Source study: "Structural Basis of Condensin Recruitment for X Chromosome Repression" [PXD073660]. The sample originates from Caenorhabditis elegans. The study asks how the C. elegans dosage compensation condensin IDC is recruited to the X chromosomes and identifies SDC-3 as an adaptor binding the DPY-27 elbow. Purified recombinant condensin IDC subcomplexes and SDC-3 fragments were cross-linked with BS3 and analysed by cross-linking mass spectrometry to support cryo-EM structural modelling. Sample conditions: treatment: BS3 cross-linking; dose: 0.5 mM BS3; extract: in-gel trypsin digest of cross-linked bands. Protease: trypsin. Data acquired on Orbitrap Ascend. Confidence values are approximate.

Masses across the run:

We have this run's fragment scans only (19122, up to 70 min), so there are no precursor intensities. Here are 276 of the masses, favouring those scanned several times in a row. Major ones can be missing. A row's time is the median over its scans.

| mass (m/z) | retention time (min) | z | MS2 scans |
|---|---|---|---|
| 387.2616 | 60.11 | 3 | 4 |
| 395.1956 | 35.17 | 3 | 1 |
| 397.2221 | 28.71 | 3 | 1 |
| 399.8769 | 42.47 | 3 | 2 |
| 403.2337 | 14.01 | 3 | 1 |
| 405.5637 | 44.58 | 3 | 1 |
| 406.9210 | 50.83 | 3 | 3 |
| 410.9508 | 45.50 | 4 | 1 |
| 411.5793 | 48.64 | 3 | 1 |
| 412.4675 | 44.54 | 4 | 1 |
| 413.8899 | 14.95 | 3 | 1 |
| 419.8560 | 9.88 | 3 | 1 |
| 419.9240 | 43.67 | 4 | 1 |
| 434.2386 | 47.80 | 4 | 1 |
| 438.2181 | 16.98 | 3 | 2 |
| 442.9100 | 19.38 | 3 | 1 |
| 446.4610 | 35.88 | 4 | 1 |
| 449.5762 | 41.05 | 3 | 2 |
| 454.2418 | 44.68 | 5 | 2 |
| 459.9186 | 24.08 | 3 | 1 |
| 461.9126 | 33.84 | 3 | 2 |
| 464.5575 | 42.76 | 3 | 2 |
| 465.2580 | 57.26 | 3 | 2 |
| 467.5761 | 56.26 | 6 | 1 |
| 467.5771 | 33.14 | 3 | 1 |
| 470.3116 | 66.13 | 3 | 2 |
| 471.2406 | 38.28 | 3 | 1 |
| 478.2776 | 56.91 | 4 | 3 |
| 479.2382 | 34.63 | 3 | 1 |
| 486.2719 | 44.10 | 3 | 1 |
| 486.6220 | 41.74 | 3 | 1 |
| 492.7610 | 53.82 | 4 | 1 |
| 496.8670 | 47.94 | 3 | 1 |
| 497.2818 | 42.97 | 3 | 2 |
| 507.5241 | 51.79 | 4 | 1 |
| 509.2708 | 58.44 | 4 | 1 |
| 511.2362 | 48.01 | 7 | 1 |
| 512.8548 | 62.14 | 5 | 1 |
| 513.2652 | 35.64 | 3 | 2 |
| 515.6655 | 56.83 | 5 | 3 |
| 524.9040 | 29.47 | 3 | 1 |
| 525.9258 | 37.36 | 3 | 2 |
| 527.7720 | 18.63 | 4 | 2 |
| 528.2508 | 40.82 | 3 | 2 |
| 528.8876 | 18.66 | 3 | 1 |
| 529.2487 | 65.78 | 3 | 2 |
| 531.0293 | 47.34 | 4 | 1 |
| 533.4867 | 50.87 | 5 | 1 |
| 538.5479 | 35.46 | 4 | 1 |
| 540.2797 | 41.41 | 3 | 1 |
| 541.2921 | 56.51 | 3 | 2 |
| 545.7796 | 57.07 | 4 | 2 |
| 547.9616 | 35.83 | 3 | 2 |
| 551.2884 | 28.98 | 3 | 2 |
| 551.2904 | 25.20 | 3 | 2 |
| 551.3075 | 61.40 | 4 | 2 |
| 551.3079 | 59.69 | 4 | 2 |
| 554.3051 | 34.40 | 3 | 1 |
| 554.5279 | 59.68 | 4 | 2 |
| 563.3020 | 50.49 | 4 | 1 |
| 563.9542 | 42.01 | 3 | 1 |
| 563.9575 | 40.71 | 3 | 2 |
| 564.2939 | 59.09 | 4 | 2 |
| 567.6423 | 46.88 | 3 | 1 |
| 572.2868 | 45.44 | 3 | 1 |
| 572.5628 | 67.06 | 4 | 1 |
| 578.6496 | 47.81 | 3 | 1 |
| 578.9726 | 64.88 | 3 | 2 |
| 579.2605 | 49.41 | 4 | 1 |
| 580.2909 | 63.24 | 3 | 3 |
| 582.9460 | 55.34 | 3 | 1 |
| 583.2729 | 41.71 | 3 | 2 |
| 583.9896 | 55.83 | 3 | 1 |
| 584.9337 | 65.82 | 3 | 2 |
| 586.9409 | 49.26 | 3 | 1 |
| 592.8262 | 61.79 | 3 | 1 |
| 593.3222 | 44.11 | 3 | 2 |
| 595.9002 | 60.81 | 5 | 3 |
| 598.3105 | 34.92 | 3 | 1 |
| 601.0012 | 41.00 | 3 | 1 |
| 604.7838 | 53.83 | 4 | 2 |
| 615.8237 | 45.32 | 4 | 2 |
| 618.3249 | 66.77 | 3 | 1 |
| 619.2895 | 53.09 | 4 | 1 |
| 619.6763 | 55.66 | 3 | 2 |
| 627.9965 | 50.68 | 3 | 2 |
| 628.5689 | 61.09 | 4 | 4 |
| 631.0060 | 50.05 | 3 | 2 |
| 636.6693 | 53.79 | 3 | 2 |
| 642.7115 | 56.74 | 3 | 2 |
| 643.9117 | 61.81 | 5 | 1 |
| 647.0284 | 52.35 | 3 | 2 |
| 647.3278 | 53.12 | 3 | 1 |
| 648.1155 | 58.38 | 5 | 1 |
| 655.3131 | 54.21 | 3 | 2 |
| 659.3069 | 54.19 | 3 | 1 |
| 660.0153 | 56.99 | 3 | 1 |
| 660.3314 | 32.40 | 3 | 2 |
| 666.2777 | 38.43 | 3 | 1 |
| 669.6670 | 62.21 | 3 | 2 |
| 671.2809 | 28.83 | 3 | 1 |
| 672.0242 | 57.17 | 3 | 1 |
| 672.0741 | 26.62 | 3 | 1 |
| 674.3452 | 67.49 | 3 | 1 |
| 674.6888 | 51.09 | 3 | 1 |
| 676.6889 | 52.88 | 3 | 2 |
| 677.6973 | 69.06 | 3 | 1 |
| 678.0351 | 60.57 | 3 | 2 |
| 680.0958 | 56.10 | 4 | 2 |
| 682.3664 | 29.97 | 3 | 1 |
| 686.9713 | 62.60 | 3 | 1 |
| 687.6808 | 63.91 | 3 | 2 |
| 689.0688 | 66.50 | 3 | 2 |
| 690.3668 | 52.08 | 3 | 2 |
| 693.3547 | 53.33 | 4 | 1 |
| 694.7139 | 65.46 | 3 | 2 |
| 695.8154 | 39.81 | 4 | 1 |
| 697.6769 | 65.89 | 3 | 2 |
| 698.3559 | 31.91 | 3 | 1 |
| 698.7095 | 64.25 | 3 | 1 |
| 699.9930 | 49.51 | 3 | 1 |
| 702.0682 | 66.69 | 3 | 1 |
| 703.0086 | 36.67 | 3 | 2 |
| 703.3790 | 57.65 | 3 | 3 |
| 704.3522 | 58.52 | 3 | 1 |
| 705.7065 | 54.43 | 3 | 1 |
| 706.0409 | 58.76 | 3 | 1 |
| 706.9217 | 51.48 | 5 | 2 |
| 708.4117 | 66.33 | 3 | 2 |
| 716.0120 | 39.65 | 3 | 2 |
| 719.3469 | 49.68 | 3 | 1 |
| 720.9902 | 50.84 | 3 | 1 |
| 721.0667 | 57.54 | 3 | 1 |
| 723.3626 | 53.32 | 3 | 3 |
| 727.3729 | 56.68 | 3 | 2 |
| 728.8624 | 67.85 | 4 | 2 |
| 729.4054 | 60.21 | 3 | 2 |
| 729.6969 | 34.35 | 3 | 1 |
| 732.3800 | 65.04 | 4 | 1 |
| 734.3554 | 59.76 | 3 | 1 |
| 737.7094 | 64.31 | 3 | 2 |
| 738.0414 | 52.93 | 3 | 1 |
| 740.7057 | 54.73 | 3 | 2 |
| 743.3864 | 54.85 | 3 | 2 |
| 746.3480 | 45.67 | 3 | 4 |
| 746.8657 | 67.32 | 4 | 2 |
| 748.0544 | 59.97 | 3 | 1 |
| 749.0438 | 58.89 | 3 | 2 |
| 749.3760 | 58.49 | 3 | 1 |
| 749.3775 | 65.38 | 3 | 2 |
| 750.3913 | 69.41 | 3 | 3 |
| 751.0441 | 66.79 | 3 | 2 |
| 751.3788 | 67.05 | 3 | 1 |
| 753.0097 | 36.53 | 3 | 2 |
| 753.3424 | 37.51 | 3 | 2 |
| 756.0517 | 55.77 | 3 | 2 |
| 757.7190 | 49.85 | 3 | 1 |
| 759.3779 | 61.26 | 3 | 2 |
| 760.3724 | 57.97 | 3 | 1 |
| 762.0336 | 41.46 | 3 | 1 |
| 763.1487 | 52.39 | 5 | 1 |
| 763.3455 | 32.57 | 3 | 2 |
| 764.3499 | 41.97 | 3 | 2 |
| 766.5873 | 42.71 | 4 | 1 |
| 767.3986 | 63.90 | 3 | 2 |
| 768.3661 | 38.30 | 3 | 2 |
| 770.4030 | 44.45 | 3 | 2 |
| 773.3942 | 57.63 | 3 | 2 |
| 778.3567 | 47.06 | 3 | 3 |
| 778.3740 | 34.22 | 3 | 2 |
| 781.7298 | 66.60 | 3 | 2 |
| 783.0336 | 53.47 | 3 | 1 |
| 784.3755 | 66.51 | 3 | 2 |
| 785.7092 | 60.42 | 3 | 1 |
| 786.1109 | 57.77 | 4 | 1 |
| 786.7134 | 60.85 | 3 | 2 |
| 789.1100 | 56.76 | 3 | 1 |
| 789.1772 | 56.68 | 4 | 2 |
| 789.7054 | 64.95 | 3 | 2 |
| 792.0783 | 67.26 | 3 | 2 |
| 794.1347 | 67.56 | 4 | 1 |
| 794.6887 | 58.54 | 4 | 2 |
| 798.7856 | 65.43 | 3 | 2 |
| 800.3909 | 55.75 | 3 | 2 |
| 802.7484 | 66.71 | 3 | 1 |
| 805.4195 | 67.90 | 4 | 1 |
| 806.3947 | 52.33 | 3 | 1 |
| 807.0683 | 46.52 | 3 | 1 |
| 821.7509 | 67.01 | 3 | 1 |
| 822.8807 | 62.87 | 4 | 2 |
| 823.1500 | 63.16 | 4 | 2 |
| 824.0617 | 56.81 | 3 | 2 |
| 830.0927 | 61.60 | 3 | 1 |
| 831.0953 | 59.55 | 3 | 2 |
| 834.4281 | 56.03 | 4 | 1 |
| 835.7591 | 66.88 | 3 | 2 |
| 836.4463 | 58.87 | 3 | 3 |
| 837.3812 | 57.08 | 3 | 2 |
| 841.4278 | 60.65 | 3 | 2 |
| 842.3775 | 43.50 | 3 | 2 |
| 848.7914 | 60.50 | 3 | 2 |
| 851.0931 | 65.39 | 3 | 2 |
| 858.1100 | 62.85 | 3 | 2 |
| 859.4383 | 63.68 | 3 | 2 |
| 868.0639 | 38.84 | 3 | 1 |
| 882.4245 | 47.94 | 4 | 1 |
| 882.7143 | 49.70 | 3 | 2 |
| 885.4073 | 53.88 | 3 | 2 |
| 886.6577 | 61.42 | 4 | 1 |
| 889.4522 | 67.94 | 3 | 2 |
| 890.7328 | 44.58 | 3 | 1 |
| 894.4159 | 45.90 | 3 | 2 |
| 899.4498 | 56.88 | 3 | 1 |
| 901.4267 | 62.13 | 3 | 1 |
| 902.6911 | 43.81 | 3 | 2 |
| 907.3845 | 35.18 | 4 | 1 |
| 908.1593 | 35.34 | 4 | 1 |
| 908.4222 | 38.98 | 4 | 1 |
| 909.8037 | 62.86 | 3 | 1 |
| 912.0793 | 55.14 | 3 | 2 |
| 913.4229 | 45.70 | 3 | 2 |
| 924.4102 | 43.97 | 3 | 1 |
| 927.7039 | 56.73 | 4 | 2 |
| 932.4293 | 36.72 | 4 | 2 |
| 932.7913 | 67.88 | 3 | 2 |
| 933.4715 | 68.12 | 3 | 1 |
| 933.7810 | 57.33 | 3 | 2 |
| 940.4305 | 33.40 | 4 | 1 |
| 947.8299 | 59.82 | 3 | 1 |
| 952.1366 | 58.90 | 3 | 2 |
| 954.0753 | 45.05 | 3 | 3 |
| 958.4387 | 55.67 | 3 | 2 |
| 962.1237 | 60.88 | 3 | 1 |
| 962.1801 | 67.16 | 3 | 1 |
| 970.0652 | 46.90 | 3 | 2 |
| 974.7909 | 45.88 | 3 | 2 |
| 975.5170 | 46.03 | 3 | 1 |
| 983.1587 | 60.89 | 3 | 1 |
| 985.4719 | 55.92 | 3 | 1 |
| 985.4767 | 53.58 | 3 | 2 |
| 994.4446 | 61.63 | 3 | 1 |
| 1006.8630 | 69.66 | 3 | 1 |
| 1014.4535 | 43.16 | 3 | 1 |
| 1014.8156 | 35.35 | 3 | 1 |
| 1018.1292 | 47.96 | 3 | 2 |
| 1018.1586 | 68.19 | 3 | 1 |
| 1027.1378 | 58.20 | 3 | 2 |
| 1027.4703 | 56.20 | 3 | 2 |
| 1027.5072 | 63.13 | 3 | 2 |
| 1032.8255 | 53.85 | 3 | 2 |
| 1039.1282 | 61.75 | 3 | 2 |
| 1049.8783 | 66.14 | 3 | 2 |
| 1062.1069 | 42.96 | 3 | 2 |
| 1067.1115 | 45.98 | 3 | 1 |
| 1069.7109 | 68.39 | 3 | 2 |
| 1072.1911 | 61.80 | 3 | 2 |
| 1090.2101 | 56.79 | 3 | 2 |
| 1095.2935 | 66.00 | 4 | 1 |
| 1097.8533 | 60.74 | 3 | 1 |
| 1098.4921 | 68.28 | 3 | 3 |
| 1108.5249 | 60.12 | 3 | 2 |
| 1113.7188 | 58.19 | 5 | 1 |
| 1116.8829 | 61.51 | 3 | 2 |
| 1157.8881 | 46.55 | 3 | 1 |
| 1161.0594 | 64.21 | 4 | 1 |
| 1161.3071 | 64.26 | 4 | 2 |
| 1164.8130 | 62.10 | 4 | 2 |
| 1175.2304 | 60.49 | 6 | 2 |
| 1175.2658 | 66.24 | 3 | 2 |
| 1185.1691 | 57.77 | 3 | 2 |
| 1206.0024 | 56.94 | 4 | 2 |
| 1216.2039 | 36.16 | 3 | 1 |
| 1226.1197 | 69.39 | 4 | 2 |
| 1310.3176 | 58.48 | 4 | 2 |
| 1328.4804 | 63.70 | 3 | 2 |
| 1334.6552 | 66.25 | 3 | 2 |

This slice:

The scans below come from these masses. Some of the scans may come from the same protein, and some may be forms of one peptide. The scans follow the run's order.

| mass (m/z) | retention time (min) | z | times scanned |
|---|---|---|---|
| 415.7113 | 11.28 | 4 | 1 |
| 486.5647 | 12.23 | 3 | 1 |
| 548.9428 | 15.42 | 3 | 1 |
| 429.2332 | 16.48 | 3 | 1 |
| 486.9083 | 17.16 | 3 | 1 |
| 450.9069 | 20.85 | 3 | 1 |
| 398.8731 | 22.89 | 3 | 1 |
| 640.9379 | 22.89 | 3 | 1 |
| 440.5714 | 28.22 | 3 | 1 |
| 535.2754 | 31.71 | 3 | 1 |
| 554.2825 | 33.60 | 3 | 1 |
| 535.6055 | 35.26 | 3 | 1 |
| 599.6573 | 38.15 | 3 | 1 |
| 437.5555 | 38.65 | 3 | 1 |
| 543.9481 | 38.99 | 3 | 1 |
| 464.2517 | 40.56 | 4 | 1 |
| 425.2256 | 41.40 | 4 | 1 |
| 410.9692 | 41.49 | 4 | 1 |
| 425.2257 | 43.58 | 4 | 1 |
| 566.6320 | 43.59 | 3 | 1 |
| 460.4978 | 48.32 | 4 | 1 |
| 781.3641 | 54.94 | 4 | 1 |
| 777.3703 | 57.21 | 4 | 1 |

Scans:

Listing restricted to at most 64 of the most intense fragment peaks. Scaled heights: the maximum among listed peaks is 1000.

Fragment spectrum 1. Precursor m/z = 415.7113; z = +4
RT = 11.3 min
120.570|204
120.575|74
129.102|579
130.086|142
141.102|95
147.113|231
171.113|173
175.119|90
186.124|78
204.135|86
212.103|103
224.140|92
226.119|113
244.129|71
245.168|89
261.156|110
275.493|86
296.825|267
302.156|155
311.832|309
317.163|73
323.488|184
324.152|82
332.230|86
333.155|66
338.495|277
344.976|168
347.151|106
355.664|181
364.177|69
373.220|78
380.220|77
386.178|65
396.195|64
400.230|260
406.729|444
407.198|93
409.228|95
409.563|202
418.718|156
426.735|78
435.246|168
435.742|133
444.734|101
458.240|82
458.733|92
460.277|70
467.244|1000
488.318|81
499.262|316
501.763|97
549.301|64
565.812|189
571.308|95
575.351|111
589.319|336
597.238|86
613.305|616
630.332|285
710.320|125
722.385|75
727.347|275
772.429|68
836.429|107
Ranking: {"IRNDNNPNM(+15.99)SGVK(+57.02)K": "75%", "something else": "25%"}
Source protein: Chromosome condensation protein dpy-27 (dpy-27, P48996), if the peptide is right
Peak annotations: 467.244 = y8 2+ | 613.305 = b5 | 129.102 = y1-H2O | 499.262 = b4 | 311.832 = y8 3+ | 727.347 = b6 | 147.113 = y1 | 355.664 = b6-NH3 2+ | 435.246 = y8-CH4SO 2+ | 418.718 = y7 2+ | 130.086 = y1-NH3 | 710.320 = b6-NH3 | 226.119 = SGV-H2O internal | 575.351 = y5 | 836.429 = y7 | 458.733 = y8-NH3 2+ | 332.230 = y2 | 458.240 = y8-H2O 2+ | 488.318 = y4 | 722.385 = y6 | 244.129 = SGV internal | 364.177 = b6 2+ | 772.429 = y7-CH4SO | 386.178 = RND internal

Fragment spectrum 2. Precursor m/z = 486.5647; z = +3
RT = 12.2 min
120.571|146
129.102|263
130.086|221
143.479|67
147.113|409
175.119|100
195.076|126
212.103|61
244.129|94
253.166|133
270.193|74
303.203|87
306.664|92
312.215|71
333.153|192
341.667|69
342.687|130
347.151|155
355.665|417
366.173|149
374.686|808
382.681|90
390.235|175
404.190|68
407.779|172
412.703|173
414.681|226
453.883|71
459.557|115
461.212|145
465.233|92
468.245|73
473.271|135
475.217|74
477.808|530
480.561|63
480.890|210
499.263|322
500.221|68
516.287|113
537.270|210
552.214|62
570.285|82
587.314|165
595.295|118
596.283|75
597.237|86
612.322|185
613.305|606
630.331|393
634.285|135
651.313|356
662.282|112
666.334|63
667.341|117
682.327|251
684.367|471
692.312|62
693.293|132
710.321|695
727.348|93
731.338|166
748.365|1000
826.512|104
Ranking: {"IRNDNN(-17.03)PNM(+15.99)SGVK": "85%", "something else": "15%"}
Source protein: Chromosome condensation protein dpy-27 (dpy-27, P48996)
Peak annotations: 748.365 = y7 | 374.686 = y7 2+ | 710.321 = b6 | 613.305 = b5 | 684.367 = y7-CH4SO | 355.665 = b6 2+ | 147.113 = y1 | 651.313 = y6 | 499.263 = b4 | 129.102 = y1-H2O | 682.327 = a6 | 414.681 = y8-NH3 2+ | 130.086 = y1-NH3 | 480.890 = prec-NH3 3+ | 537.270 = y5 | 390.235 = y4 | 731.338 = y7-NH3 | 587.314 = y6-CH4SO | 347.151 = b6-NH3 2+ | 366.173 = y7-NH3 2+ | 461.212 = b8 2+ | 634.285 = y6-NH3 | 473.271 = y5-CH4SO | 253.166 = b2-NH3 | 693.293 = b6-NH3 | 342.687 = y7-CH4SO 2+ | 195.076 = N(-17.03)P internal | 595.295 = b5-H2O | 244.129 = SGV internal | 465.233 = prec-CH4SO 3+ | 303.203 = y3 | 596.283 = b5-NH3 | 270.193 = b2 | 500.221 = RNDN internal | 404.190 = b7 2+ | 480.561 = prec-H2O 3+ | 692.312 = b6-H2O | 212.103 = PN internal

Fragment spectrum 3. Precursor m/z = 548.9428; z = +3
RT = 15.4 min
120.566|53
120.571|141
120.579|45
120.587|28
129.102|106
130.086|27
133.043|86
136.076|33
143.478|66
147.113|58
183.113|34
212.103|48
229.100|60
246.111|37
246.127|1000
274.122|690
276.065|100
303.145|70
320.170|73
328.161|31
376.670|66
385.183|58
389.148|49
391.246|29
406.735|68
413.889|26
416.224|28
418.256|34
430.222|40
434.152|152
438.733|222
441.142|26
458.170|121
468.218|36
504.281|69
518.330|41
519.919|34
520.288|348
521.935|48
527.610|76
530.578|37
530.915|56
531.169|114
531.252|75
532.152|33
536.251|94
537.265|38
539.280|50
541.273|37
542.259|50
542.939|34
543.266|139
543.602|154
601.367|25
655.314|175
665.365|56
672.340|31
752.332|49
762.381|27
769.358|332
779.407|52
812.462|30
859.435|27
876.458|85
Ranking: {"(+42.01)-IRNDNNPNM(+15.99)SGVKK": "75%", "something else": "25%"}
Source protein: Chromosome condensation protein dpy-27 (dpy-27, P48996), if the peptide is right
Peak annotations: 769.358 = b6 | 438.733 = y8 2+ | 655.314 = b5 | 543.602 = prec-NH3 3+ 13C | 543.266 = prec-NH3 3+ | 129.102 = y1-H2O | 876.458 = y8 | 527.610 = prec-CH4SO 3+ | 406.735 = y8-CH4SO 2+ | 376.670 = b6-NH3 2+ | 385.183 = b6 2+ | 147.113 = y1 | 665.365 = y6 | 779.407 = y7 | 752.332 = b6-NH3 | 518.330 = y5 | 430.222 = y8-NH3 2+ | 541.273 = b4 | 542.939 = prec-H2O 3+ | 328.161 = b5 2+ | 812.462 = y8-CH4SO | 859.435 = y8-NH3 | 762.381 = y7-NH3 | 130.086 = y1-NH3 | 601.367 = y6-CH4SO

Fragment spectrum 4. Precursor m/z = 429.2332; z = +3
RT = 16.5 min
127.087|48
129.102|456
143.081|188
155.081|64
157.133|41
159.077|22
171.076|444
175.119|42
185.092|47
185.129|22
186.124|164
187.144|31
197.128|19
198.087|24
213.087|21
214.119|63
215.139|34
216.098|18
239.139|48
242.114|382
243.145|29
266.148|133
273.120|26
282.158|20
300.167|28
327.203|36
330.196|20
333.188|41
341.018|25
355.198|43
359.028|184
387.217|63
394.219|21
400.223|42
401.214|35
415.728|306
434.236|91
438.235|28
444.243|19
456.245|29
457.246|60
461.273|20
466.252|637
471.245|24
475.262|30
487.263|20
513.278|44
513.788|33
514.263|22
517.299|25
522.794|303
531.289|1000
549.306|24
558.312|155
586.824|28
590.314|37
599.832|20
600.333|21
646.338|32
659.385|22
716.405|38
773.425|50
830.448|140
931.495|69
Ranking: {"(+26.02)-SGALTGGGKPTTGR": "85%", "something else": "15%"}
Source protein: Chromosome condensation protein dpy-27 (dpy-27, P48996)
Peak annotations: 531.289 = y5 | 466.252 = y10 2+ | 171.076 = b2 | 242.114 = b3 | 415.728 = y9 2+ | 522.794 = y11 2+ | 143.081 = a2 | 186.124 = GK internal | 558.312 = y12 2+ | 830.448 = y9 | 266.148 = y5 2+ | 434.236 = y4 | 931.495 = y10 | 387.217 = y8 2+ | 214.119 = a3 | 457.246 = y10-H2O 2+ | 773.425 = y8 | 513.278 = y5-H2O | 355.198 = b4 | 175.119 = y1 | 333.188 = y3 | 157.133 = AL-CO internal | 716.405 = y7 | 327.203 = a4 | 215.139 = LT internal | 513.788 = y11-H2O 2+ | 187.144 = LT-CO internal | 456.245 = b5 | 243.145 = GGK internal | 300.167 = GGGK internal | 438.235 = b5-H2O | 586.824 = y13 2+ | 273.120 = TGGG internal | 549.306 = y12-H2O 2+ | 198.087 = TGG-H2O internal | 159.077 = TG internal | 185.129 = AL internal | 514.263 = y5-NH3 | 659.385 = y6 | 330.196 = y6 2+ | 197.128 = LT-H2O internal | 216.098 = TGG internal

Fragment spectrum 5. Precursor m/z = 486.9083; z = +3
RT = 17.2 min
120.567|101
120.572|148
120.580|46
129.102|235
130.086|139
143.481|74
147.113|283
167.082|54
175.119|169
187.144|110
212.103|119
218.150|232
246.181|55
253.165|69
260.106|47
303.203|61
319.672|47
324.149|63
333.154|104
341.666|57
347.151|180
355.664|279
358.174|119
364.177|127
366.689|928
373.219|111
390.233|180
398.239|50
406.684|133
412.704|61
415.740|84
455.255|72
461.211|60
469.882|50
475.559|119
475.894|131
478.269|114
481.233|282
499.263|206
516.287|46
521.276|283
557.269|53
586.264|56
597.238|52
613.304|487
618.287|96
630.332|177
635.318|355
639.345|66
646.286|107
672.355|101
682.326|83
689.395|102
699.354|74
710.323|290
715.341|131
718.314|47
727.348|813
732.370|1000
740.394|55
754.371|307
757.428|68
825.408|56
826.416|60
Compared with scan 2, the neutral mass is about 1.03 Da heavier. Shared peaks include scan 2's b4, b5, y1, y3 and y4.
Ranking: {"IRNDNNPNMSGVK": "99%"}
Source protein: Chromosome condensation protein dpy-27 (dpy-27, P48996)
Peak annotations: 732.370 = y7 | 366.689 = y7 2+ | 727.348 = b6 | 613.304 = b5 | 635.318 = y6 | 710.323 = b6-NH3 | 521.276 = y5 | 147.113 = y1 | 481.233 = prec-NH3 3+ | 355.664 = b6-NH3 2+ | 129.102 = y1-H2O | 499.263 = b4 | 390.233 = y4 | 130.086 = y1-NH3 | 715.341 = y7-NH3 | 364.177 = b6 2+ | 212.103 = NP internal | 358.174 = y7-NH3 2+ | 618.287 = y6-NH3 | 699.354 = a6 | 253.165 = b2-NH3 | 303.203 = y3 | 412.704 = b7 2+ | 461.211 = b8-NH3 2+ | 586.264 = y11-H2O 2+ | 246.181 = y2

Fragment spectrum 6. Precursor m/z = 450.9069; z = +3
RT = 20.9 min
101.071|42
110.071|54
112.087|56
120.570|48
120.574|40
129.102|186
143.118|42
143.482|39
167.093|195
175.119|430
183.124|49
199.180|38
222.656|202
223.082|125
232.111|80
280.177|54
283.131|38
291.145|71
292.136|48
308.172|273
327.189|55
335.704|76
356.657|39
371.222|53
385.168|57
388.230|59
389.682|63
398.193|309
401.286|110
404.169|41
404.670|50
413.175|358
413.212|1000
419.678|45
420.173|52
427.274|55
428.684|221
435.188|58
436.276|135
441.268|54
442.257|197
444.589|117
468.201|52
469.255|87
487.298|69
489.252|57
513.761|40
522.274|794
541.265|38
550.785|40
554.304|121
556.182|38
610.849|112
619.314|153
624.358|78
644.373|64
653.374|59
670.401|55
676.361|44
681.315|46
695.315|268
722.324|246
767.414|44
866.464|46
Ranking: {"IH(+57.02)C(+57.02)VNPEIRR": "85%", "something else": "15%"}
Source protein: Chromosome condensation protein dpy-27 (dpy-27, P48996)
Peak annotations: 413.212 = y9 3+ | 522.274 = y8 2+ | 175.119 = y1 | 308.172 = b2 | 222.656 = y3 2+ | 442.257 = y7 2+ | 619.314 = y9 2+ | 335.704 = y5 2+ | 389.682 = b6 2+ | 653.374 = y5-NH3 | 112.087 = Imm-R-NH3 | 327.189 = y5-NH3 2+ | 427.274 = y3-NH3 | 670.401 = y5 | 110.071 = Imm-H | 280.177 = a2 | 468.201 = b3 | 681.315 = b5 | 767.414 = y6-NH3 | 513.761 = y8-NH3 2+

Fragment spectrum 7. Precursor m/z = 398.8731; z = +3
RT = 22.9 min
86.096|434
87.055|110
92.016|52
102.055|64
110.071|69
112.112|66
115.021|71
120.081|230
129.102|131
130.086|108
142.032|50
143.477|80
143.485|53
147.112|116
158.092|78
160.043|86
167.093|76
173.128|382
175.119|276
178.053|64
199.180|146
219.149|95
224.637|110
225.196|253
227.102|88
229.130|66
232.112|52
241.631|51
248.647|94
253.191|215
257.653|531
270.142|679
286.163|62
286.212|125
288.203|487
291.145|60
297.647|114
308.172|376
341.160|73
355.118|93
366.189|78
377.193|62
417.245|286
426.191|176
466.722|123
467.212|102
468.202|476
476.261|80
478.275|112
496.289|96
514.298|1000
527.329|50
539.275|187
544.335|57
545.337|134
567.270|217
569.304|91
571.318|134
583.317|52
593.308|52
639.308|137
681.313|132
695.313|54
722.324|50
Compared with scan 6, the neutral mass is about 156.10 Da lighter. Shared peaks include scan 6's b2, b3, b5 and y1. Shifted by that mass, divided by the ion's charge: scan 6's y5 to 514.298 (y4 here), y5 2+ to 257.653 (y4 2+ here).
Ranking: {"IH(+57.02)C(+57.02)VNPEIR": "55%", "(+57.02)-IHC(+57.02)VNPEIR": "20%", "something else": "25%"}
Too few site-determining ions to place the modification firmly.
Source protein: Chromosome condensation protein dpy-27 (dpy-27, P48996), if the peptide is right
Peak annotations under the best match: 514.298 = y4 | 257.653 = y4 2+ | 288.203 = y2 | 468.202 = b3 | 86.096 = Imm-L/I | 308.172 = b2 | 417.245 = y3 | 175.119 = y1 | 567.270 = b4 | 539.275 = a4 | 681.313 = b5 | 87.055 = Imm-N | 496.289 = y4-H2O | 248.647 = y4-H2O 2+ | 355.118 = H(+57.02)C(+57.02) internal | 227.102 = PE internal | 158.092 = y1-NH3 | 341.160 = b5 2+ | 110.071 = Imm-H | 102.055 = Imm-E

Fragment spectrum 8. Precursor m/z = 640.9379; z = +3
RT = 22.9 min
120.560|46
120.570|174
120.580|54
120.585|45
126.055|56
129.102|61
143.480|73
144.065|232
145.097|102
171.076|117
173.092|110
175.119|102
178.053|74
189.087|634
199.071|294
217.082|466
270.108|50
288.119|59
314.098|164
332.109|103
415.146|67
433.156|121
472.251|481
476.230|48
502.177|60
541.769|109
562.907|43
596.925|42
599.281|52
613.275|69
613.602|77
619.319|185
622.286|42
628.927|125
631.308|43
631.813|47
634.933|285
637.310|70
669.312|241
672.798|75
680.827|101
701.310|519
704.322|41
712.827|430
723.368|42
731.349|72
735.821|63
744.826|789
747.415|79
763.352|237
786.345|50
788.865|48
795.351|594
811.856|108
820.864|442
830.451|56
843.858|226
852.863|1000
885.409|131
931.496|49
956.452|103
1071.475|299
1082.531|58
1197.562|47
Ranking: {"DTDTSGM(+15.99)DSTM(+15.99)KFPAER": "99%"}
Source protein: Chromosome condensation protein dpy-27 (dpy-27, P48996)
Peak annotations: 852.863 = y15 2+ | 744.826 = y13 2+ | 189.087 = a2 | 795.351 = y14 2+ | 701.310 = y12 2+ | 472.251 = y4 | 217.082 = b2 | 820.864 = y15-CH4SO 2+ | 712.827 = y13-CH4SO 2+ | 199.071 = b2-H2O | 634.933 = prec-H2O 3+ | 669.312 = y12-CH4SO 2+ | 763.352 = y14-CH4SO 2+ | 843.858 = y15-H2O 2+ | 619.319 = y5 | 314.098 = b3-H2O | 433.156 = b4 | 541.769 = y9 2+ | 332.109 = b3 | 175.119 = y1 | 747.415 = y6 | 672.798 = y11 2+ | 415.146 = b4-H2O | 735.821 = y13-H2O 2+ | 502.177 = b5-H2O | 1082.531 = y9 | 830.451 = y7-CH4SO | 599.281 = y10 2+ | 786.345 = y14-H2O 2+ | 931.496 = y8-CH4SO | 1197.562 = y10

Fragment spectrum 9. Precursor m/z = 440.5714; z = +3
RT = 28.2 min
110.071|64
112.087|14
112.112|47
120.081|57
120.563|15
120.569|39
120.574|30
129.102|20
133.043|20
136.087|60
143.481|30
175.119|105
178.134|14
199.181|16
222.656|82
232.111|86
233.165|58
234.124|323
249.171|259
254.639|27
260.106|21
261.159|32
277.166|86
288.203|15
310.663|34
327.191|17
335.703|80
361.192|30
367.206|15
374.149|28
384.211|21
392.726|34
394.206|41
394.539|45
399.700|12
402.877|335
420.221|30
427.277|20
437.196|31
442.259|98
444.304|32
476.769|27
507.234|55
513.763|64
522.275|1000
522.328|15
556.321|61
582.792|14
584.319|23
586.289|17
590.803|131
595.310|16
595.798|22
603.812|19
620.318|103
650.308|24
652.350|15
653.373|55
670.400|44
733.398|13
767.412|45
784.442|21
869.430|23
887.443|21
Relative to scan 6, the neutral mass is about 31.01 Da lighter. Shared peaks include scan 6's y1, y3 2+, y5, y5 2+, y7 2+ and y8 2+. Shifted by that mass: that scan's b2 to 277.166, b3 to 437.196, b5 to 650.308.
Ranking: {"(+26.02)-IHC(+57.02)VNPEIRR": "90%"}
Source protein: Chromosome condensation protein dpy-27 (dpy-27, P48996)
Peak annotations: 522.275 = y8 2+ | 249.171 = a2 | 590.803 = y9 2+ | 175.119 = y1 | 442.259 = y7 2+ | 277.166 = b2 | 232.111 = C(+57.02)V-CO internal | 222.656 = y3 2+ | 335.703 = y5 2+ | 110.071 = Imm-H | 513.763 = y8-NH3 2+ | 556.321 = y4-NH3 | 653.373 = y5-NH3 | 112.112 = a1 | 767.412 = y6-NH3 | 394.539 = y9 3+ 13C | 670.400 = y5 | 394.206 = y9 3+ | 392.726 = y6 2+ | 444.304 = y3 | 437.196 = b3 | 374.149 = C(+57.02)VN internal | 650.308 = b5 | 260.106 = C(+57.02)V internal | 784.442 = y6 | 384.211 = y6-NH3 2+ | 427.277 = y3-NH3 | 133.043 = Imm-C(cam) | 327.191 = y5-NH3 2+ | 112.087 = Imm-R-NH3

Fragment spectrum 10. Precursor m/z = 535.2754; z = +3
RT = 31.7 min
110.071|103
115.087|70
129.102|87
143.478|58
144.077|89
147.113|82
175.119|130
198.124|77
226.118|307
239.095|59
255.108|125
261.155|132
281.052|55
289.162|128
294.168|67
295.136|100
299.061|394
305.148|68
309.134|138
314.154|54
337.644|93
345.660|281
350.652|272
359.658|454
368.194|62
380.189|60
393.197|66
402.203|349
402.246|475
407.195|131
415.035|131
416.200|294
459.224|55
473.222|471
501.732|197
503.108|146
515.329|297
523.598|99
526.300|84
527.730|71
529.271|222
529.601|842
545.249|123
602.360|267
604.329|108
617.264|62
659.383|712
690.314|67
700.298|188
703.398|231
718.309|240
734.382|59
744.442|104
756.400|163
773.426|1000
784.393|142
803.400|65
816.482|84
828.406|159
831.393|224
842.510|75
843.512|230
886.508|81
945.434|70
Ranking: {"HRYC(+57.02)TLNGSILNR": "99%"}
Source protein: Chromosome condensation protein dpy-27 (dpy-27, P48996)
Peak annotations: 773.426 = y7 | 529.601 = prec-NH3 3+ | 659.383 = y6 | 402.246 = y3 | 473.222 = b7 2+ | 359.658 = b5 2+ | 515.329 = y4 | 416.200 = b6 2+ | 350.652 = b5-H2O 2+ | 602.360 = y5 | 718.309 = b5 | 831.393 = b6 | 529.271 = prec-H2O 3+ | 501.732 = b8 2+ | 700.298 = b5-H2O | 756.400 = y7-NH3 | 309.134 = b4 2+ | 407.195 = b6-H2O 2+ | 175.119 = y1 | 289.162 = y2 | 545.249 = b9 2+ | 110.071 = Imm-H | 886.508 = y8 | 945.434 = b7 | 690.314 = a5 | 294.168 = b2 | 803.400 = a6 | 617.264 = b4

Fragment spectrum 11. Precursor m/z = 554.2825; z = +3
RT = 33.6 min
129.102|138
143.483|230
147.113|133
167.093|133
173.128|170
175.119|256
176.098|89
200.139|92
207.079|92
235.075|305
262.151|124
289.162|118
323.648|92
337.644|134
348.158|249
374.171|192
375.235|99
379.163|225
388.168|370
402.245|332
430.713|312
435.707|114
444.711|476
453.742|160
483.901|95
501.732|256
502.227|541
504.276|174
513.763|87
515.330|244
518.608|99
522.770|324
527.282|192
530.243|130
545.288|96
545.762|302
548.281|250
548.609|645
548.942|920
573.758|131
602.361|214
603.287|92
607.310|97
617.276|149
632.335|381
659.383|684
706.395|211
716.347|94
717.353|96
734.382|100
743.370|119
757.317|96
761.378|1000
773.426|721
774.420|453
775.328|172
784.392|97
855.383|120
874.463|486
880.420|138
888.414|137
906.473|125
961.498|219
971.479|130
Compared with scan 10, this peptide measures about 57.02 Da heavier. The peaks in common include scan 10's y1, y2, y3, y4, y5, y6 and y7. Moved by the same mass, divided by the ion's charge: scan 10's b4 2+ to 337.644, b5 to 775.328, b5 2+ to 388.168, b6 to 888.414, b6 2+ to 444.711.
Ranking: {"H(+57.02)RYC(+57.02)TLNGSILNR": "55%", "(+57.02)-HRYC(+57.02)TLNGSILNR": "15%", "something else": "30%"}
Too few site-determining ions to place the modification firmly.
Source protein: Chromosome condensation protein dpy-27 (dpy-27, P48996), if the peptide is right
Peak annotations under the best match: 548.942 = prec-NH3 3+ 13C | 773.426 = y7 | 659.383 = y6 | 548.609 = prec-NH3 3+ | 444.711 = b6 2+ | 388.168 = b5 2+ | 402.245 = y3 | 175.119 = y1 | 501.732 = b7 2+ | 548.281 = prec-H2O 3+ | 515.330 = y4 | 379.163 = b5-H2O 2+ | 602.361 = y5 | 775.328 = b5 | 888.414 = b6 | 337.644 = b4 2+ | 167.093 = a1 | 573.758 = b9 2+ | 530.243 = b8 2+ | 289.162 = y2 | 435.707 = b6-H2O 2+ | 757.317 = b5-H2O | 176.098 = b2 2+

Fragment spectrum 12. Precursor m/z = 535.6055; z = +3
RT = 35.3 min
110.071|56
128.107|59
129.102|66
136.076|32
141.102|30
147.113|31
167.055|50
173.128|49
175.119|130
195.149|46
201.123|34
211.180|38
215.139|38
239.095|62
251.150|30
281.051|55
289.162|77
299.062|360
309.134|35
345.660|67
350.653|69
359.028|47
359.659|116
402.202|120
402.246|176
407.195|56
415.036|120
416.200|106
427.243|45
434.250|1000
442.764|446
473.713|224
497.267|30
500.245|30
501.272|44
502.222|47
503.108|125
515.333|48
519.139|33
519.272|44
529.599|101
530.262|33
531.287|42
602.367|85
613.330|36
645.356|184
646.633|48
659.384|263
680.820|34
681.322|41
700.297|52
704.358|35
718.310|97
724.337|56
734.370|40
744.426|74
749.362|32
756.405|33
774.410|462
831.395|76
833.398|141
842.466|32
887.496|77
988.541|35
Relative to scan 10, this peptide measures about 0.99 Da heavier. Shared peaks include scan 10's b6, b6 2+, y1, y2, y3, y4, y5 and y6. Shifted by that mass, divided by the ion's charge: that scan's b7 2+ to 473.713, b8 2+ to 502.222, y7 to 774.410, y8 to 887.496.
Ranking: {"HRYC(+57.02)TLN(+0.98)GSILNR": "99%"}
Source protein: Chromosome condensation protein dpy-27 (dpy-27, P48996)
Peak annotations: 774.410 = y7 | 659.384 = y6 | 473.713 = b7 2+ | 402.246 = y3 | 175.119 = y1 | 359.659 = b5 2+ | 416.200 = b6 2+ | 529.599 = prec-H2O 3+ | 718.310 = b5 | 602.367 = y5 | 289.162 = y2 | 887.496 = y8 | 831.395 = b6 | 350.653 = b5-H2O 2+ | 110.071 = Imm-H | 407.195 = b6-H2O 2+ | 700.297 = b5-H2O | 515.333 = y4 | 502.222 = b8 2+ | 734.370 = y12 2+ | 988.541 = y9 | 309.134 = b4 2+ | 756.405 = y7-H2O | 136.076 = Imm-Y

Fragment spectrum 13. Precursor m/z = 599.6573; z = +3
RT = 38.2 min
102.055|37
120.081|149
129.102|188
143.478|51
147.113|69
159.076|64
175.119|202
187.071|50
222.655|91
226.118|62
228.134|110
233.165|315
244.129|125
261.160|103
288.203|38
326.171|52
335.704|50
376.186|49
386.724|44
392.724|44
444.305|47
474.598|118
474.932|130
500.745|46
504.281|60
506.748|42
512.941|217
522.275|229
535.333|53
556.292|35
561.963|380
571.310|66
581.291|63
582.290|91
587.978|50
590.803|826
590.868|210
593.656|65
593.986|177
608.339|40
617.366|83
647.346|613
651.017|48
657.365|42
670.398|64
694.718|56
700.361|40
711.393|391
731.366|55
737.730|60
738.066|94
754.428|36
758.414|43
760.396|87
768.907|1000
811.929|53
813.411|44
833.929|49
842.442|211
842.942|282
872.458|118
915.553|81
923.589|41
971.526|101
Compared with scan 6, this peptide measures about 446.25 Da heavier. Recurring here: that scan's y1, y3 2+, y5, y5 2+ and y8 2+. Moved by the same mass, divided by the ion's charge: that scan's b2 to 754.428 (b6 here), y9 2+ to 842.442 (y13 2+ here), y9 3+ to 561.963 (y13 3+ here).
Ranking: {"LFDKIHC(+57.02)VNPEIRR": "99%"}
Source protein: Chromosome condensation protein dpy-27 (dpy-27, P48996)
Peak annotations: 768.907 = y12 2+ | 590.803 = y9 2+ | 647.346 = y10 2+ | 711.393 = y11 2+ | 561.963 = y13 3+ | 233.165 = a2 | 842.942 = y13 2+ 13C | 522.275 = y8 2+ | 512.941 = y12 3+ | 842.442 = y13 2+ | 175.119 = y1 | 593.986 = prec-NH3 3+ | 120.081 = Imm-F | 474.932 = y11 3+ 13C | 244.129 = b4-NH3 2+ | 474.598 = y11 3+ | 261.160 = b2 | 582.290 = y9-NH3 2+ | 222.655 = y3 2+ | 760.396 = y12-NH3 2+ | 617.366 = b5 | 593.656 = prec-H2O 3+ | 670.398 = y5 | 504.281 = b4 | 811.929 = b13 2+ | 335.704 = y5 2+ | 376.186 = b3 | 833.929 = y13-NH3 2+ | 444.305 = y3 | 392.724 = y6 2+ | 102.055 = Imm-E | 754.428 = b6

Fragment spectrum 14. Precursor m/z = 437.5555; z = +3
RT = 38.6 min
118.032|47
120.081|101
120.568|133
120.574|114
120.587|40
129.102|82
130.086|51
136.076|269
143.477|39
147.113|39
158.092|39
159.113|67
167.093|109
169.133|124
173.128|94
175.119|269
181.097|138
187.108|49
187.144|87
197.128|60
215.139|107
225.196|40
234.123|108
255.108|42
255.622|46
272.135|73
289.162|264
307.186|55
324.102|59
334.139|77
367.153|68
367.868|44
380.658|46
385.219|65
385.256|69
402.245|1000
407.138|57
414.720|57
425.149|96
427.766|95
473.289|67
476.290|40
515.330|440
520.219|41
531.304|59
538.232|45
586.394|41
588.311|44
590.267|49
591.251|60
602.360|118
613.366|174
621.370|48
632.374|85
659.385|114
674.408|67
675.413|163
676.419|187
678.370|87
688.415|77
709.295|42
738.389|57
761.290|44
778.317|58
Relative to scan 10, the neutral mass is about 293.16 Da lighter. The peaks in common include scan 10's y1, y2, y3, y4, y5 and y6. Moved by the same mass: that scan's b4 to 324.102 (b2 here), b5 to 425.149 (b3 here), b6 to 538.232 (b4 here).
Ranking: {"YC(+57.02)TLNGSILNR": "99%"}
Source protein: Chromosome condensation protein dpy-27 (dpy-27, P48996)
Peak annotations: 402.245 = y3 | 515.330 = y4 | 136.076 = Imm-Y | 175.119 = y1 | 289.162 = y2 | 602.360 = y5 | 659.385 = y6 | 215.139 = TL internal | 425.149 = b3 | 187.144 = TL-CO internal | 272.135 = y2-NH3 | 385.219 = y3-NH3 | 197.128 = TL-H2O internal | 324.102 = b2 | 778.317 = b7-H2O | 407.138 = b3-H2O | 538.232 = b4 | 709.295 = b6 | 520.219 = b4-H2O | 158.092 = y1-NH3

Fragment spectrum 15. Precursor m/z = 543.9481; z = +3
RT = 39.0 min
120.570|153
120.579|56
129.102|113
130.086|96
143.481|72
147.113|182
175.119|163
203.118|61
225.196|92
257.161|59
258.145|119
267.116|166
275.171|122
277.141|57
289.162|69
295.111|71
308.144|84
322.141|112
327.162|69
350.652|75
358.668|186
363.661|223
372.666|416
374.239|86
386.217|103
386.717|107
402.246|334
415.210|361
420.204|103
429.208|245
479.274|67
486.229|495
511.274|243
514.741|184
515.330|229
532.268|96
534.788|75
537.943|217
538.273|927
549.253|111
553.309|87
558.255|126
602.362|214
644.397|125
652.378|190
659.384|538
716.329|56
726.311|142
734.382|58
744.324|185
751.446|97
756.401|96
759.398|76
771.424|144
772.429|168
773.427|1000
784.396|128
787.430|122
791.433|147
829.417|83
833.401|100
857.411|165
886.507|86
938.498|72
Relative to scan 10, the neutral mass is about 26.02 Da heavier. The peaks in common include scan 10's y1, y2, y3, y4, y5, y6, y7 and y8. Moved by the same mass, divided by the ion's charge: that scan's b4 2+ to 322.141, b5 to 744.324, b5 2+ to 372.666, b6 to 857.411, b6 2+ to 429.208.
Ranking: {"(+26.02)-HRYC(+57.02)TLNGSILNR": "70%", "something else": "30%"}
Source protein: Chromosome condensation protein dpy-27 (dpy-27, P48996), if the peptide is right
Peak annotations: 773.427 = y7 | 538.273 = prec-NH3 3+ | 659.384 = y6 | 486.229 = b7 2+ | 372.666 = b5 2+ | 402.246 = y3 | 429.208 = b6 2+ | 515.330 = y4 | 363.661 = b5-H2O 2+ | 537.943 = prec-H2O 3+ | 602.362 = y5 | 744.324 = b5 | 514.741 = b8 2+ | 857.411 = b6 | 175.119 = y1 | 726.311 = b5-H2O | 558.255 = b9 2+ | 258.145 = GSI internal | 322.141 = b4 2+ | 549.253 = b9-H2O 2+ | 420.204 = b6-H2O 2+ | 756.401 = y7-NH3 | 886.507 = y8 | 829.417 = a6 | 289.162 = y2 | 716.329 = a5

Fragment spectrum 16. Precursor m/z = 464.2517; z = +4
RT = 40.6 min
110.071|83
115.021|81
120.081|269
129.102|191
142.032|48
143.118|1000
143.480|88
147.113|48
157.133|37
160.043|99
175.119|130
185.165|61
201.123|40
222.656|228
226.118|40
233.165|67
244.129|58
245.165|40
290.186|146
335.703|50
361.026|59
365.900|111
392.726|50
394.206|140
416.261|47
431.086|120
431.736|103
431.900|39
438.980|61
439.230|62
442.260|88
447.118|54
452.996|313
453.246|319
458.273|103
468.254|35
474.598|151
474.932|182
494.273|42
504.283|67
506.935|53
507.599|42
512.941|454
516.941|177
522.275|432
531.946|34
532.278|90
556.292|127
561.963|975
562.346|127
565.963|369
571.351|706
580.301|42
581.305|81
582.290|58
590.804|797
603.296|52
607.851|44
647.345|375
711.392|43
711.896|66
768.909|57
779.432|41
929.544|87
Ranking: unassigned

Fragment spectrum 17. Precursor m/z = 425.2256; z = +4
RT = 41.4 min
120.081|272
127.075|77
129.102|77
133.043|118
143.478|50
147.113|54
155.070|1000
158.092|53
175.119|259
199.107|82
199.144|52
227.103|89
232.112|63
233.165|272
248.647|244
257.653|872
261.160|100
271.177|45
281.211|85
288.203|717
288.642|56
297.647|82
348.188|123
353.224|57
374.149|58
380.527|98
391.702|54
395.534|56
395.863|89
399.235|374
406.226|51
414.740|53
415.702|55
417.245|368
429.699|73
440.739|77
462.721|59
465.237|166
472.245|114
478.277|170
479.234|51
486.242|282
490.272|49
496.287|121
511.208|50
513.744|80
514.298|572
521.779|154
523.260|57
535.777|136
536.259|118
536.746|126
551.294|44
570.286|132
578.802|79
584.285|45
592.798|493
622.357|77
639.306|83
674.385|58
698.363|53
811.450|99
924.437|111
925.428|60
Ranking: {"(+57.02)-LFDKIHC(+57.02)VNPEIR": "35%", "LFDK(+57.02)IHC(+57.02)VNPEIR": "25%", "LFD(+57.02)KIHC(+57.02)VNPEIR": "10%", "LFDKIH(+57.02)C(+57.02)VNPEIR": "5%", "something else": "25%"}
Too few site-determining ions to place the modification firmly.
Source protein: Chromosome condensation protein dpy-27 (dpy-27, P48996), if the peptide is right
Peak annotations under the best match: 257.653 = y4 2+ | 288.203 = y2 | 514.298 = y4 | 592.798 = b9 2+ | 399.235 = y3-H2O | 417.245 = y3 | 486.242 = b7 2+ | 120.081 = Imm-F | 175.119 = y1 | 248.647 = y4-H2O 2+ | 535.777 = b8 2+ | 496.287 = y4-H2O | 133.043 = Imm-C(cam) | 811.450 = b6 | 227.103 = PE internal | 199.107 = PE-CO internal | 674.385 = b5 | 374.149 = C(+57.02)VN internal | 395.534 = b9 3+ | 158.092 = y1-NH3 | 406.226 = b6 2+ | 511.208 = HC(+57.02)VN internal | 584.285 = b9-NH3 2+ | 271.177 = y2-NH3

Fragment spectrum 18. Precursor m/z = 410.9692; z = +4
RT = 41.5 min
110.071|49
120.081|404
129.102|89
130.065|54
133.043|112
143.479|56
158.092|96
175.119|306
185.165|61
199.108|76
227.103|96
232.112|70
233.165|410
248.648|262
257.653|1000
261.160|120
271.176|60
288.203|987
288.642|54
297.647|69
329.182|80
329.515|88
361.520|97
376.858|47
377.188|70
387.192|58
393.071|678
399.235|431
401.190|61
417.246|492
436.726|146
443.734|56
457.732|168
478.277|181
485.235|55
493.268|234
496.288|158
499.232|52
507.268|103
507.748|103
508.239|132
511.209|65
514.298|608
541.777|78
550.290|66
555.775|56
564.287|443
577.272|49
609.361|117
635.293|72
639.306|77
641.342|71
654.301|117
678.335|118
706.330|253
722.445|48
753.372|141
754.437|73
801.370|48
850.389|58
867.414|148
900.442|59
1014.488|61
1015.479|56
Compared with scan 13, this peptide measures about 156.10 Da lighter. The peaks in common include scan 13's b2 and y1. Shifted by that mass, divided by the ion's charge: scan 13's y3 to 288.203 (y2 here), y5 to 514.298 (y4 here), y5 2+ to 257.653 (y4 2+ here).
Ranking: {"LFDKIHC(+57.02)VNPEIR": "99%"}
Source protein: Chromosome condensation protein dpy-27 (dpy-27, P48996)
Peak annotations: 257.653 = y4 2+ | 288.203 = y2 | 514.298 = y4 | 417.246 = y3 | 564.287 = b9 2+ | 399.235 = y3-H2O | 233.165 = a2 | 120.081 = Imm-F | 175.119 = y1 | 248.648 = y4-H2O 2+ | 457.732 = b7 2+ | 496.288 = y4-H2O | 261.160 = b2 | 133.043 = Imm-C(cam) | 507.268 = b8 2+ | 227.103 = PE internal | 158.092 = y1-NH3 | 199.108 = PE-CO internal | 511.209 = HC(+57.02)VN internal | 271.176 = y2-NH3 | 555.775 = b9-NH3 2+ | 110.071 = Imm-H

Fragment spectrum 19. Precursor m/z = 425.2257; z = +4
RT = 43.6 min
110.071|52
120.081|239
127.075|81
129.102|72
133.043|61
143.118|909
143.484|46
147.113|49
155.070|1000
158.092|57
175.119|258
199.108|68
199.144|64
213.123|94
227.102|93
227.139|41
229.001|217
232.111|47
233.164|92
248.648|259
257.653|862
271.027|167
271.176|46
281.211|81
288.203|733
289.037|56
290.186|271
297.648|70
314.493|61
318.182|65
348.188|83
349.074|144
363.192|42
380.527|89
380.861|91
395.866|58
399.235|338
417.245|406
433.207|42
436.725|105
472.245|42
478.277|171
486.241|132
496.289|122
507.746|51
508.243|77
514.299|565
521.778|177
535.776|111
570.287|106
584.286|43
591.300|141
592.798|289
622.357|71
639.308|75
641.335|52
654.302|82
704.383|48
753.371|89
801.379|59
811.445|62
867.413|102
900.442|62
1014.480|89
Relative to scan 18, this peptide measures about 57.03 Da heavier. Recurring here: that scan's y1, y2, y3, y4 and y4 2+. Moved by the same mass, divided by the ion's charge: that scan's b2 to 318.182, b7 2+ to 486.241, b8 2+ to 535.776, b9 2+ to 592.798.
Ranking: {"(+57.02)-LFDKIHC(+57.02)VNPEIR": "70%", "something else": "30%"}
Source protein: Chromosome condensation protein dpy-27 (dpy-27, P48996), if the peptide is right
Peak annotations: 143.118 = a1 | 257.653 = y4 2+ | 288.203 = y2 | 514.299 = y4 | 417.245 = y3 | 399.235 = y3-H2O | 592.798 = b9 2+ | 290.186 = a2 | 248.648 = y4-H2O 2+ | 175.119 = y1 | 120.081 = Imm-F | 486.241 = b7 2+ | 496.289 = y4-H2O | 535.776 = b8 2+ | 227.102 = PE internal | 199.108 = PE-CO internal | 318.182 = b2 | 811.445 = b6 | 133.043 = Imm-C(cam) | 158.092 = y1-NH3 | 110.071 = Imm-H | 271.176 = y2-NH3 | 584.286 = b9-NH3 2+ | 433.207 = b3

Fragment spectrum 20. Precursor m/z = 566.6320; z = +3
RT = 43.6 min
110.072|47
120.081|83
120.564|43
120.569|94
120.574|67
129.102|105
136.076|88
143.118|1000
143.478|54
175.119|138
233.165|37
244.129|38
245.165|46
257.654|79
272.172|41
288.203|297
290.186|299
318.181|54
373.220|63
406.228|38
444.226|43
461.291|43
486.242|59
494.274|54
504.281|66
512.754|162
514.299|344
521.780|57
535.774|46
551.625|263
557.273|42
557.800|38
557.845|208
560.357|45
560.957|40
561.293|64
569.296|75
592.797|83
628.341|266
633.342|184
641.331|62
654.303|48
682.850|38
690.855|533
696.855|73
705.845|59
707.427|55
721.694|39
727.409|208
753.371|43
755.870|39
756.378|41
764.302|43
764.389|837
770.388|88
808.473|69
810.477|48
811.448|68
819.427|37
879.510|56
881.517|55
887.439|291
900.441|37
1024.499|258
Relative to scan 18, this peptide measures about 57.03 Da heavier. Recurring here: scan 18's y1, y2, y4 and y4 2+. Shifted by that mass, divided by the ion's charge: that scan's b2 to 318.181, b7 2+ to 486.242, b8 2+ to 535.774, b9 2+ to 592.797.
Ranking: {"(+57.02)-LFDKIHC(+57.02)VNPEIR": "75%", "something else": "25%"}
Source protein: Chromosome condensation protein dpy-27 (dpy-27, P48996), if the peptide is right
Peak annotations: 143.118 = a1 | 764.389 = y12 2+ | 690.855 = y11 2+ | 514.299 = y4 | 290.186 = a2 | 288.203 = y2 | 887.439 = y7 | 628.341 = y5 | 1024.499 = y8 | 727.409 = y6 | 633.342 = y10 2+ | 512.754 = y8 2+ | 175.119 = y1 | 592.797 = b9 2+ | 120.081 = Imm-F | 257.654 = y4 2+ | 569.296 = y9 2+ | 811.448 = b6 | 504.281 = FDKI internal | 561.293 = prec-NH3 3+ 13C | 705.845 = b11 2+ | 486.242 = b7 2+ | 494.274 = DKIH internal | 318.181 = b2 | 110.072 = Imm-H | 535.774 = b8 2+ | 444.226 = y7 2+ | 756.378 = y12-NH3 2+ 13C | 560.957 = prec-NH3 3+ | 755.870 = y12-NH3 2+ | 244.129 = DK internal | 406.228 = b6 2+

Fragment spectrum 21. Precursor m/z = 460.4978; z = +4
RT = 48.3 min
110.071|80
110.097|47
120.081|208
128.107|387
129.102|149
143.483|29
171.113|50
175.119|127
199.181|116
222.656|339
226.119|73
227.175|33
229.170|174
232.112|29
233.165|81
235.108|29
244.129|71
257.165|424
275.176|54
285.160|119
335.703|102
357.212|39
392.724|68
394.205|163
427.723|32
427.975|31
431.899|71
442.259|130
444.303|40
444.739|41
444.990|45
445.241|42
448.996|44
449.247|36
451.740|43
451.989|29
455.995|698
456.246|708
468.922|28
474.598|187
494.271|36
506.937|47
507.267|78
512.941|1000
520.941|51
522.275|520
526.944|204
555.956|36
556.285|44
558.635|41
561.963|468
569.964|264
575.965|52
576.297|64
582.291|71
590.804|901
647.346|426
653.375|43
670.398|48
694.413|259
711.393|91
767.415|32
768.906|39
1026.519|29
Ranking: none found

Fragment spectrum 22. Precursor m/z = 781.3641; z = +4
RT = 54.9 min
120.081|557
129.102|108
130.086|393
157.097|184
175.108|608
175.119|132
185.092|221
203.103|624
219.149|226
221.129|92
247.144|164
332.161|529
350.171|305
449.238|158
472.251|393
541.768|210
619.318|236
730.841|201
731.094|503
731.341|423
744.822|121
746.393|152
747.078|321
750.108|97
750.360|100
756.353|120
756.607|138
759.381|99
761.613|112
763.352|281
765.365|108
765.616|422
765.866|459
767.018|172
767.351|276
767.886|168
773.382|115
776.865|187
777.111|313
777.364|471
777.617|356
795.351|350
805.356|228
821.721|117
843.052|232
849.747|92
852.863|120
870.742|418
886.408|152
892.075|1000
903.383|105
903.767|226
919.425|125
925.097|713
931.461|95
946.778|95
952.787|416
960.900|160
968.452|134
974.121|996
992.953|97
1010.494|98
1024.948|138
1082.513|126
Against scan 8, this peptide measures about 1201.64 Da heavier. The peaks in common include scan 8's y1, y4, y5, y9 2+, y13 2+, y14 2+ and y15 2+.
Ranking: {"TTFVFLDHLKDTDTSGM(+15.99)DSTM(+15.99)KFPAER": "99%"}
Source protein: Chromosome condensation protein dpy-27 (dpy-27, P48996)
Peak annotations: 892.075 = y23 3+ | 974.121 = y25 3+ | 925.097 = y24 3+ | 203.103 = b2 | 175.108 = a2 | 120.081 = Imm-F | 332.161 = b3-H2O | 731.094 = y25 4+ 13C | 777.364 = prec-NH3 4+ 13C | 731.341 = y25 4+ 13C2 | 472.251 = y4 | 777.617 = prec-NH3 4+ 13C2 | 795.351 = y14 2+ | 777.111 = prec-NH3 4+ | 350.171 = b3 | 763.352 = y14-CH4SO 2+ | 767.351 = y20 3+ 13C | 619.318 = y5 | 843.052 = y22 3+ | 805.356 = y21 3+ | 219.149 = FV-CO internal | 185.092 = b2-H2O | 541.768 = y9 2+ | 730.841 = y25 4+ | 776.865 = prec-H2O 4+ | 767.018 = y20 3+ | 247.144 = FV internal | 960.900 = y17 2+ | 449.238 = b4 | 1024.948 = y18 2+ | 175.119 = y1 | 744.822 = y13 2+ | 852.863 = y15 2+ | 765.365 = prec-CH4SO 4+ | 903.383 = y16 2+ | 992.953 = y18-CH4SO 2+

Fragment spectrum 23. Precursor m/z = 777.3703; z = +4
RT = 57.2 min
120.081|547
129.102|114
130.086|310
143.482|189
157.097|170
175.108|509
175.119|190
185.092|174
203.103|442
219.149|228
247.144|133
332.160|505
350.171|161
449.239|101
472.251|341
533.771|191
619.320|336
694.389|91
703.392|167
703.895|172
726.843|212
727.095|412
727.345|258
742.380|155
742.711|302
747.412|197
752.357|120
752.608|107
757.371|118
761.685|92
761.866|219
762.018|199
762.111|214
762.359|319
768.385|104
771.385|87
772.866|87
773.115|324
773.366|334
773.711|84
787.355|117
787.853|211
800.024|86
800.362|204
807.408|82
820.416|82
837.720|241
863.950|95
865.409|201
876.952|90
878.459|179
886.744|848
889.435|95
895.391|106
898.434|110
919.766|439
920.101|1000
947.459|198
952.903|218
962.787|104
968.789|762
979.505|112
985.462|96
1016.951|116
Compared with scan 22, this peptide measures about 15.98 Da lighter. Shared peaks include that scan's b2, b3, b4, y1, y4 and y5. Moved by the same mass, divided by the ion's charge: that scan's y9 2+ to 533.771, y14 2+ to 787.355, y16 2+ to 895.391, y17 2+ to 952.903, y18 2+ to 1016.951.
Ranking: {"TTFVFLDHLKDTDTSGM(+15.99)DSTMKFPAER": "99%"}
Source protein: Chromosome condensation protein dpy-27 (dpy-27, P48996)
Peak annotations: 920.101 = y24 3+ 13C | 886.744 = y23 3+ | 968.789 = y25 3+ | 120.081 = Imm-F | 175.108 = a2 | 332.160 = b3-H2O | 203.103 = b2 | 919.766 = y24 3+ | 727.095 = y25 4+ 13C | 472.251 = y4 | 619.320 = y5 | 773.366 = prec-NH3 4+ 13C | 773.115 = prec-NH3 4+ | 762.359 = y20 3+ 13C2 | 727.345 = y25 4+ 13C2 | 837.720 = y22 3+ | 219.149 = FV-CO internal | 952.903 = y17 2+ | 726.843 = y25 4+ | 787.853 = y14 2+ 13C | 800.362 = y21 3+ 13C | 762.018 = y20 3+ 13C | 747.412 = y6 | 533.771 = y9 2+ | 175.119 = y1 | 878.459 = y7 | 185.092 = b2-H2O | 350.171 = b3 | 247.144 = FV internal | 787.355 = y14 2+ | 1016.951 = y18 2+ | 979.505 = y8 | 895.391 = y16 2+ | 449.239 = b4 | 761.685 = y20 3+ | 772.866 = prec-H2O 4+ | 800.024 = y21 3+

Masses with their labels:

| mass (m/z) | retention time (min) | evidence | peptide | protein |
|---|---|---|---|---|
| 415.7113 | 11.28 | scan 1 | IRNDNNPNM(+15.99)SGVK(+57.02)K (uncertain) | dpy-27, if the peptide is right |
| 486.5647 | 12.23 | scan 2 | IRNDNN(-17.03)PNM(+15.99)SGVK | dpy-27 |
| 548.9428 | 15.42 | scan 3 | (+42.01)-IRNDNNPNM(+15.99)SGVKK (uncertain) | dpy-27, if the peptide is right |
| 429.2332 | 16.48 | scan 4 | (+26.02)-SGALTGGGKPTTGR | dpy-27 |
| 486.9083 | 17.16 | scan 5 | IRNDNNPNMSGVK | dpy-27 |
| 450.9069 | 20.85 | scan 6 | IH(+57.02)C(+57.02)VNPEIRR | dpy-27 |
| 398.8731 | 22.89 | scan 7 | IH(+57.02)C(+57.02)VNPEIR (uncertain) | dpy-27, if the peptide is right |
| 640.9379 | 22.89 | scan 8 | DTDTSGM(+15.99)DSTM(+15.99)KFPAER | dpy-27 |
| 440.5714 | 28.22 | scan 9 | (+26.02)-IHC(+57.02)VNPEIRR | dpy-27 |
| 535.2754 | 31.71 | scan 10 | HRYC(+57.02)TLNGSILNR | dpy-27 |
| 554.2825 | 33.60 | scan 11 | H(+57.02)RYC(+57.02)TLNGSILNR (uncertain) | dpy-27, if the peptide is right |
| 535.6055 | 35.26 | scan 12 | HRYC(+57.02)TLN(+0.98)GSILNR | dpy-27 |
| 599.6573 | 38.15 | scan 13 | LFDKIHC(+57.02)VNPEIRR | dpy-27 |
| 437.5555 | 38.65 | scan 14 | YC(+57.02)TLNGSILNR | dpy-27 |
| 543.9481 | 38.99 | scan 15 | (+26.02)-HRYC(+57.02)TLNGSILNR (uncertain) | dpy-27, if the peptide is right |
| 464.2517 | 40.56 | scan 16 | unassigned | - |
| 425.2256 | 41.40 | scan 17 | (+57.02)-LFDKIHC(+57.02)VNPEIR (only a guess) | dpy-27, if the peptide is right |
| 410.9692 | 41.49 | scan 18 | LFDKIHC(+57.02)VNPEIR | dpy-27 |
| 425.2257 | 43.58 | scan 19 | (+57.02)-LFDKIHC(+57.02)VNPEIR (uncertain) | dpy-27, if the peptide is right |
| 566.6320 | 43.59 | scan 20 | (+57.02)-LFDKIHC(+57.02)VNPEIR (uncertain) | dpy-27, if the peptide is right |
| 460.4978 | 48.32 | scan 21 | unassigned | - |
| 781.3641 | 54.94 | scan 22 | TTFVFLDHLKDTDTSGM(+15.99)DSTM(+15.99)KFPAER | dpy-27 |
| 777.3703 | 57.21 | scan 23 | TTFVFLDHLKDTDTSGM(+15.99)DSTMKFPAER | dpy-27 |

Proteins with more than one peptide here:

- Scans 2, 4, 5, 6, 8, 9, 10, 12, 13, 14, 18, 22 and 23: 9 peptides of Chromosome condensation protein dpy-27 (dpy-27, P48996). These scans cover residues 675-715 and 744-783 of its 1469 residues. Scans 1, 3, 7, 11, 15, 17, 19 and 20 may belong here too.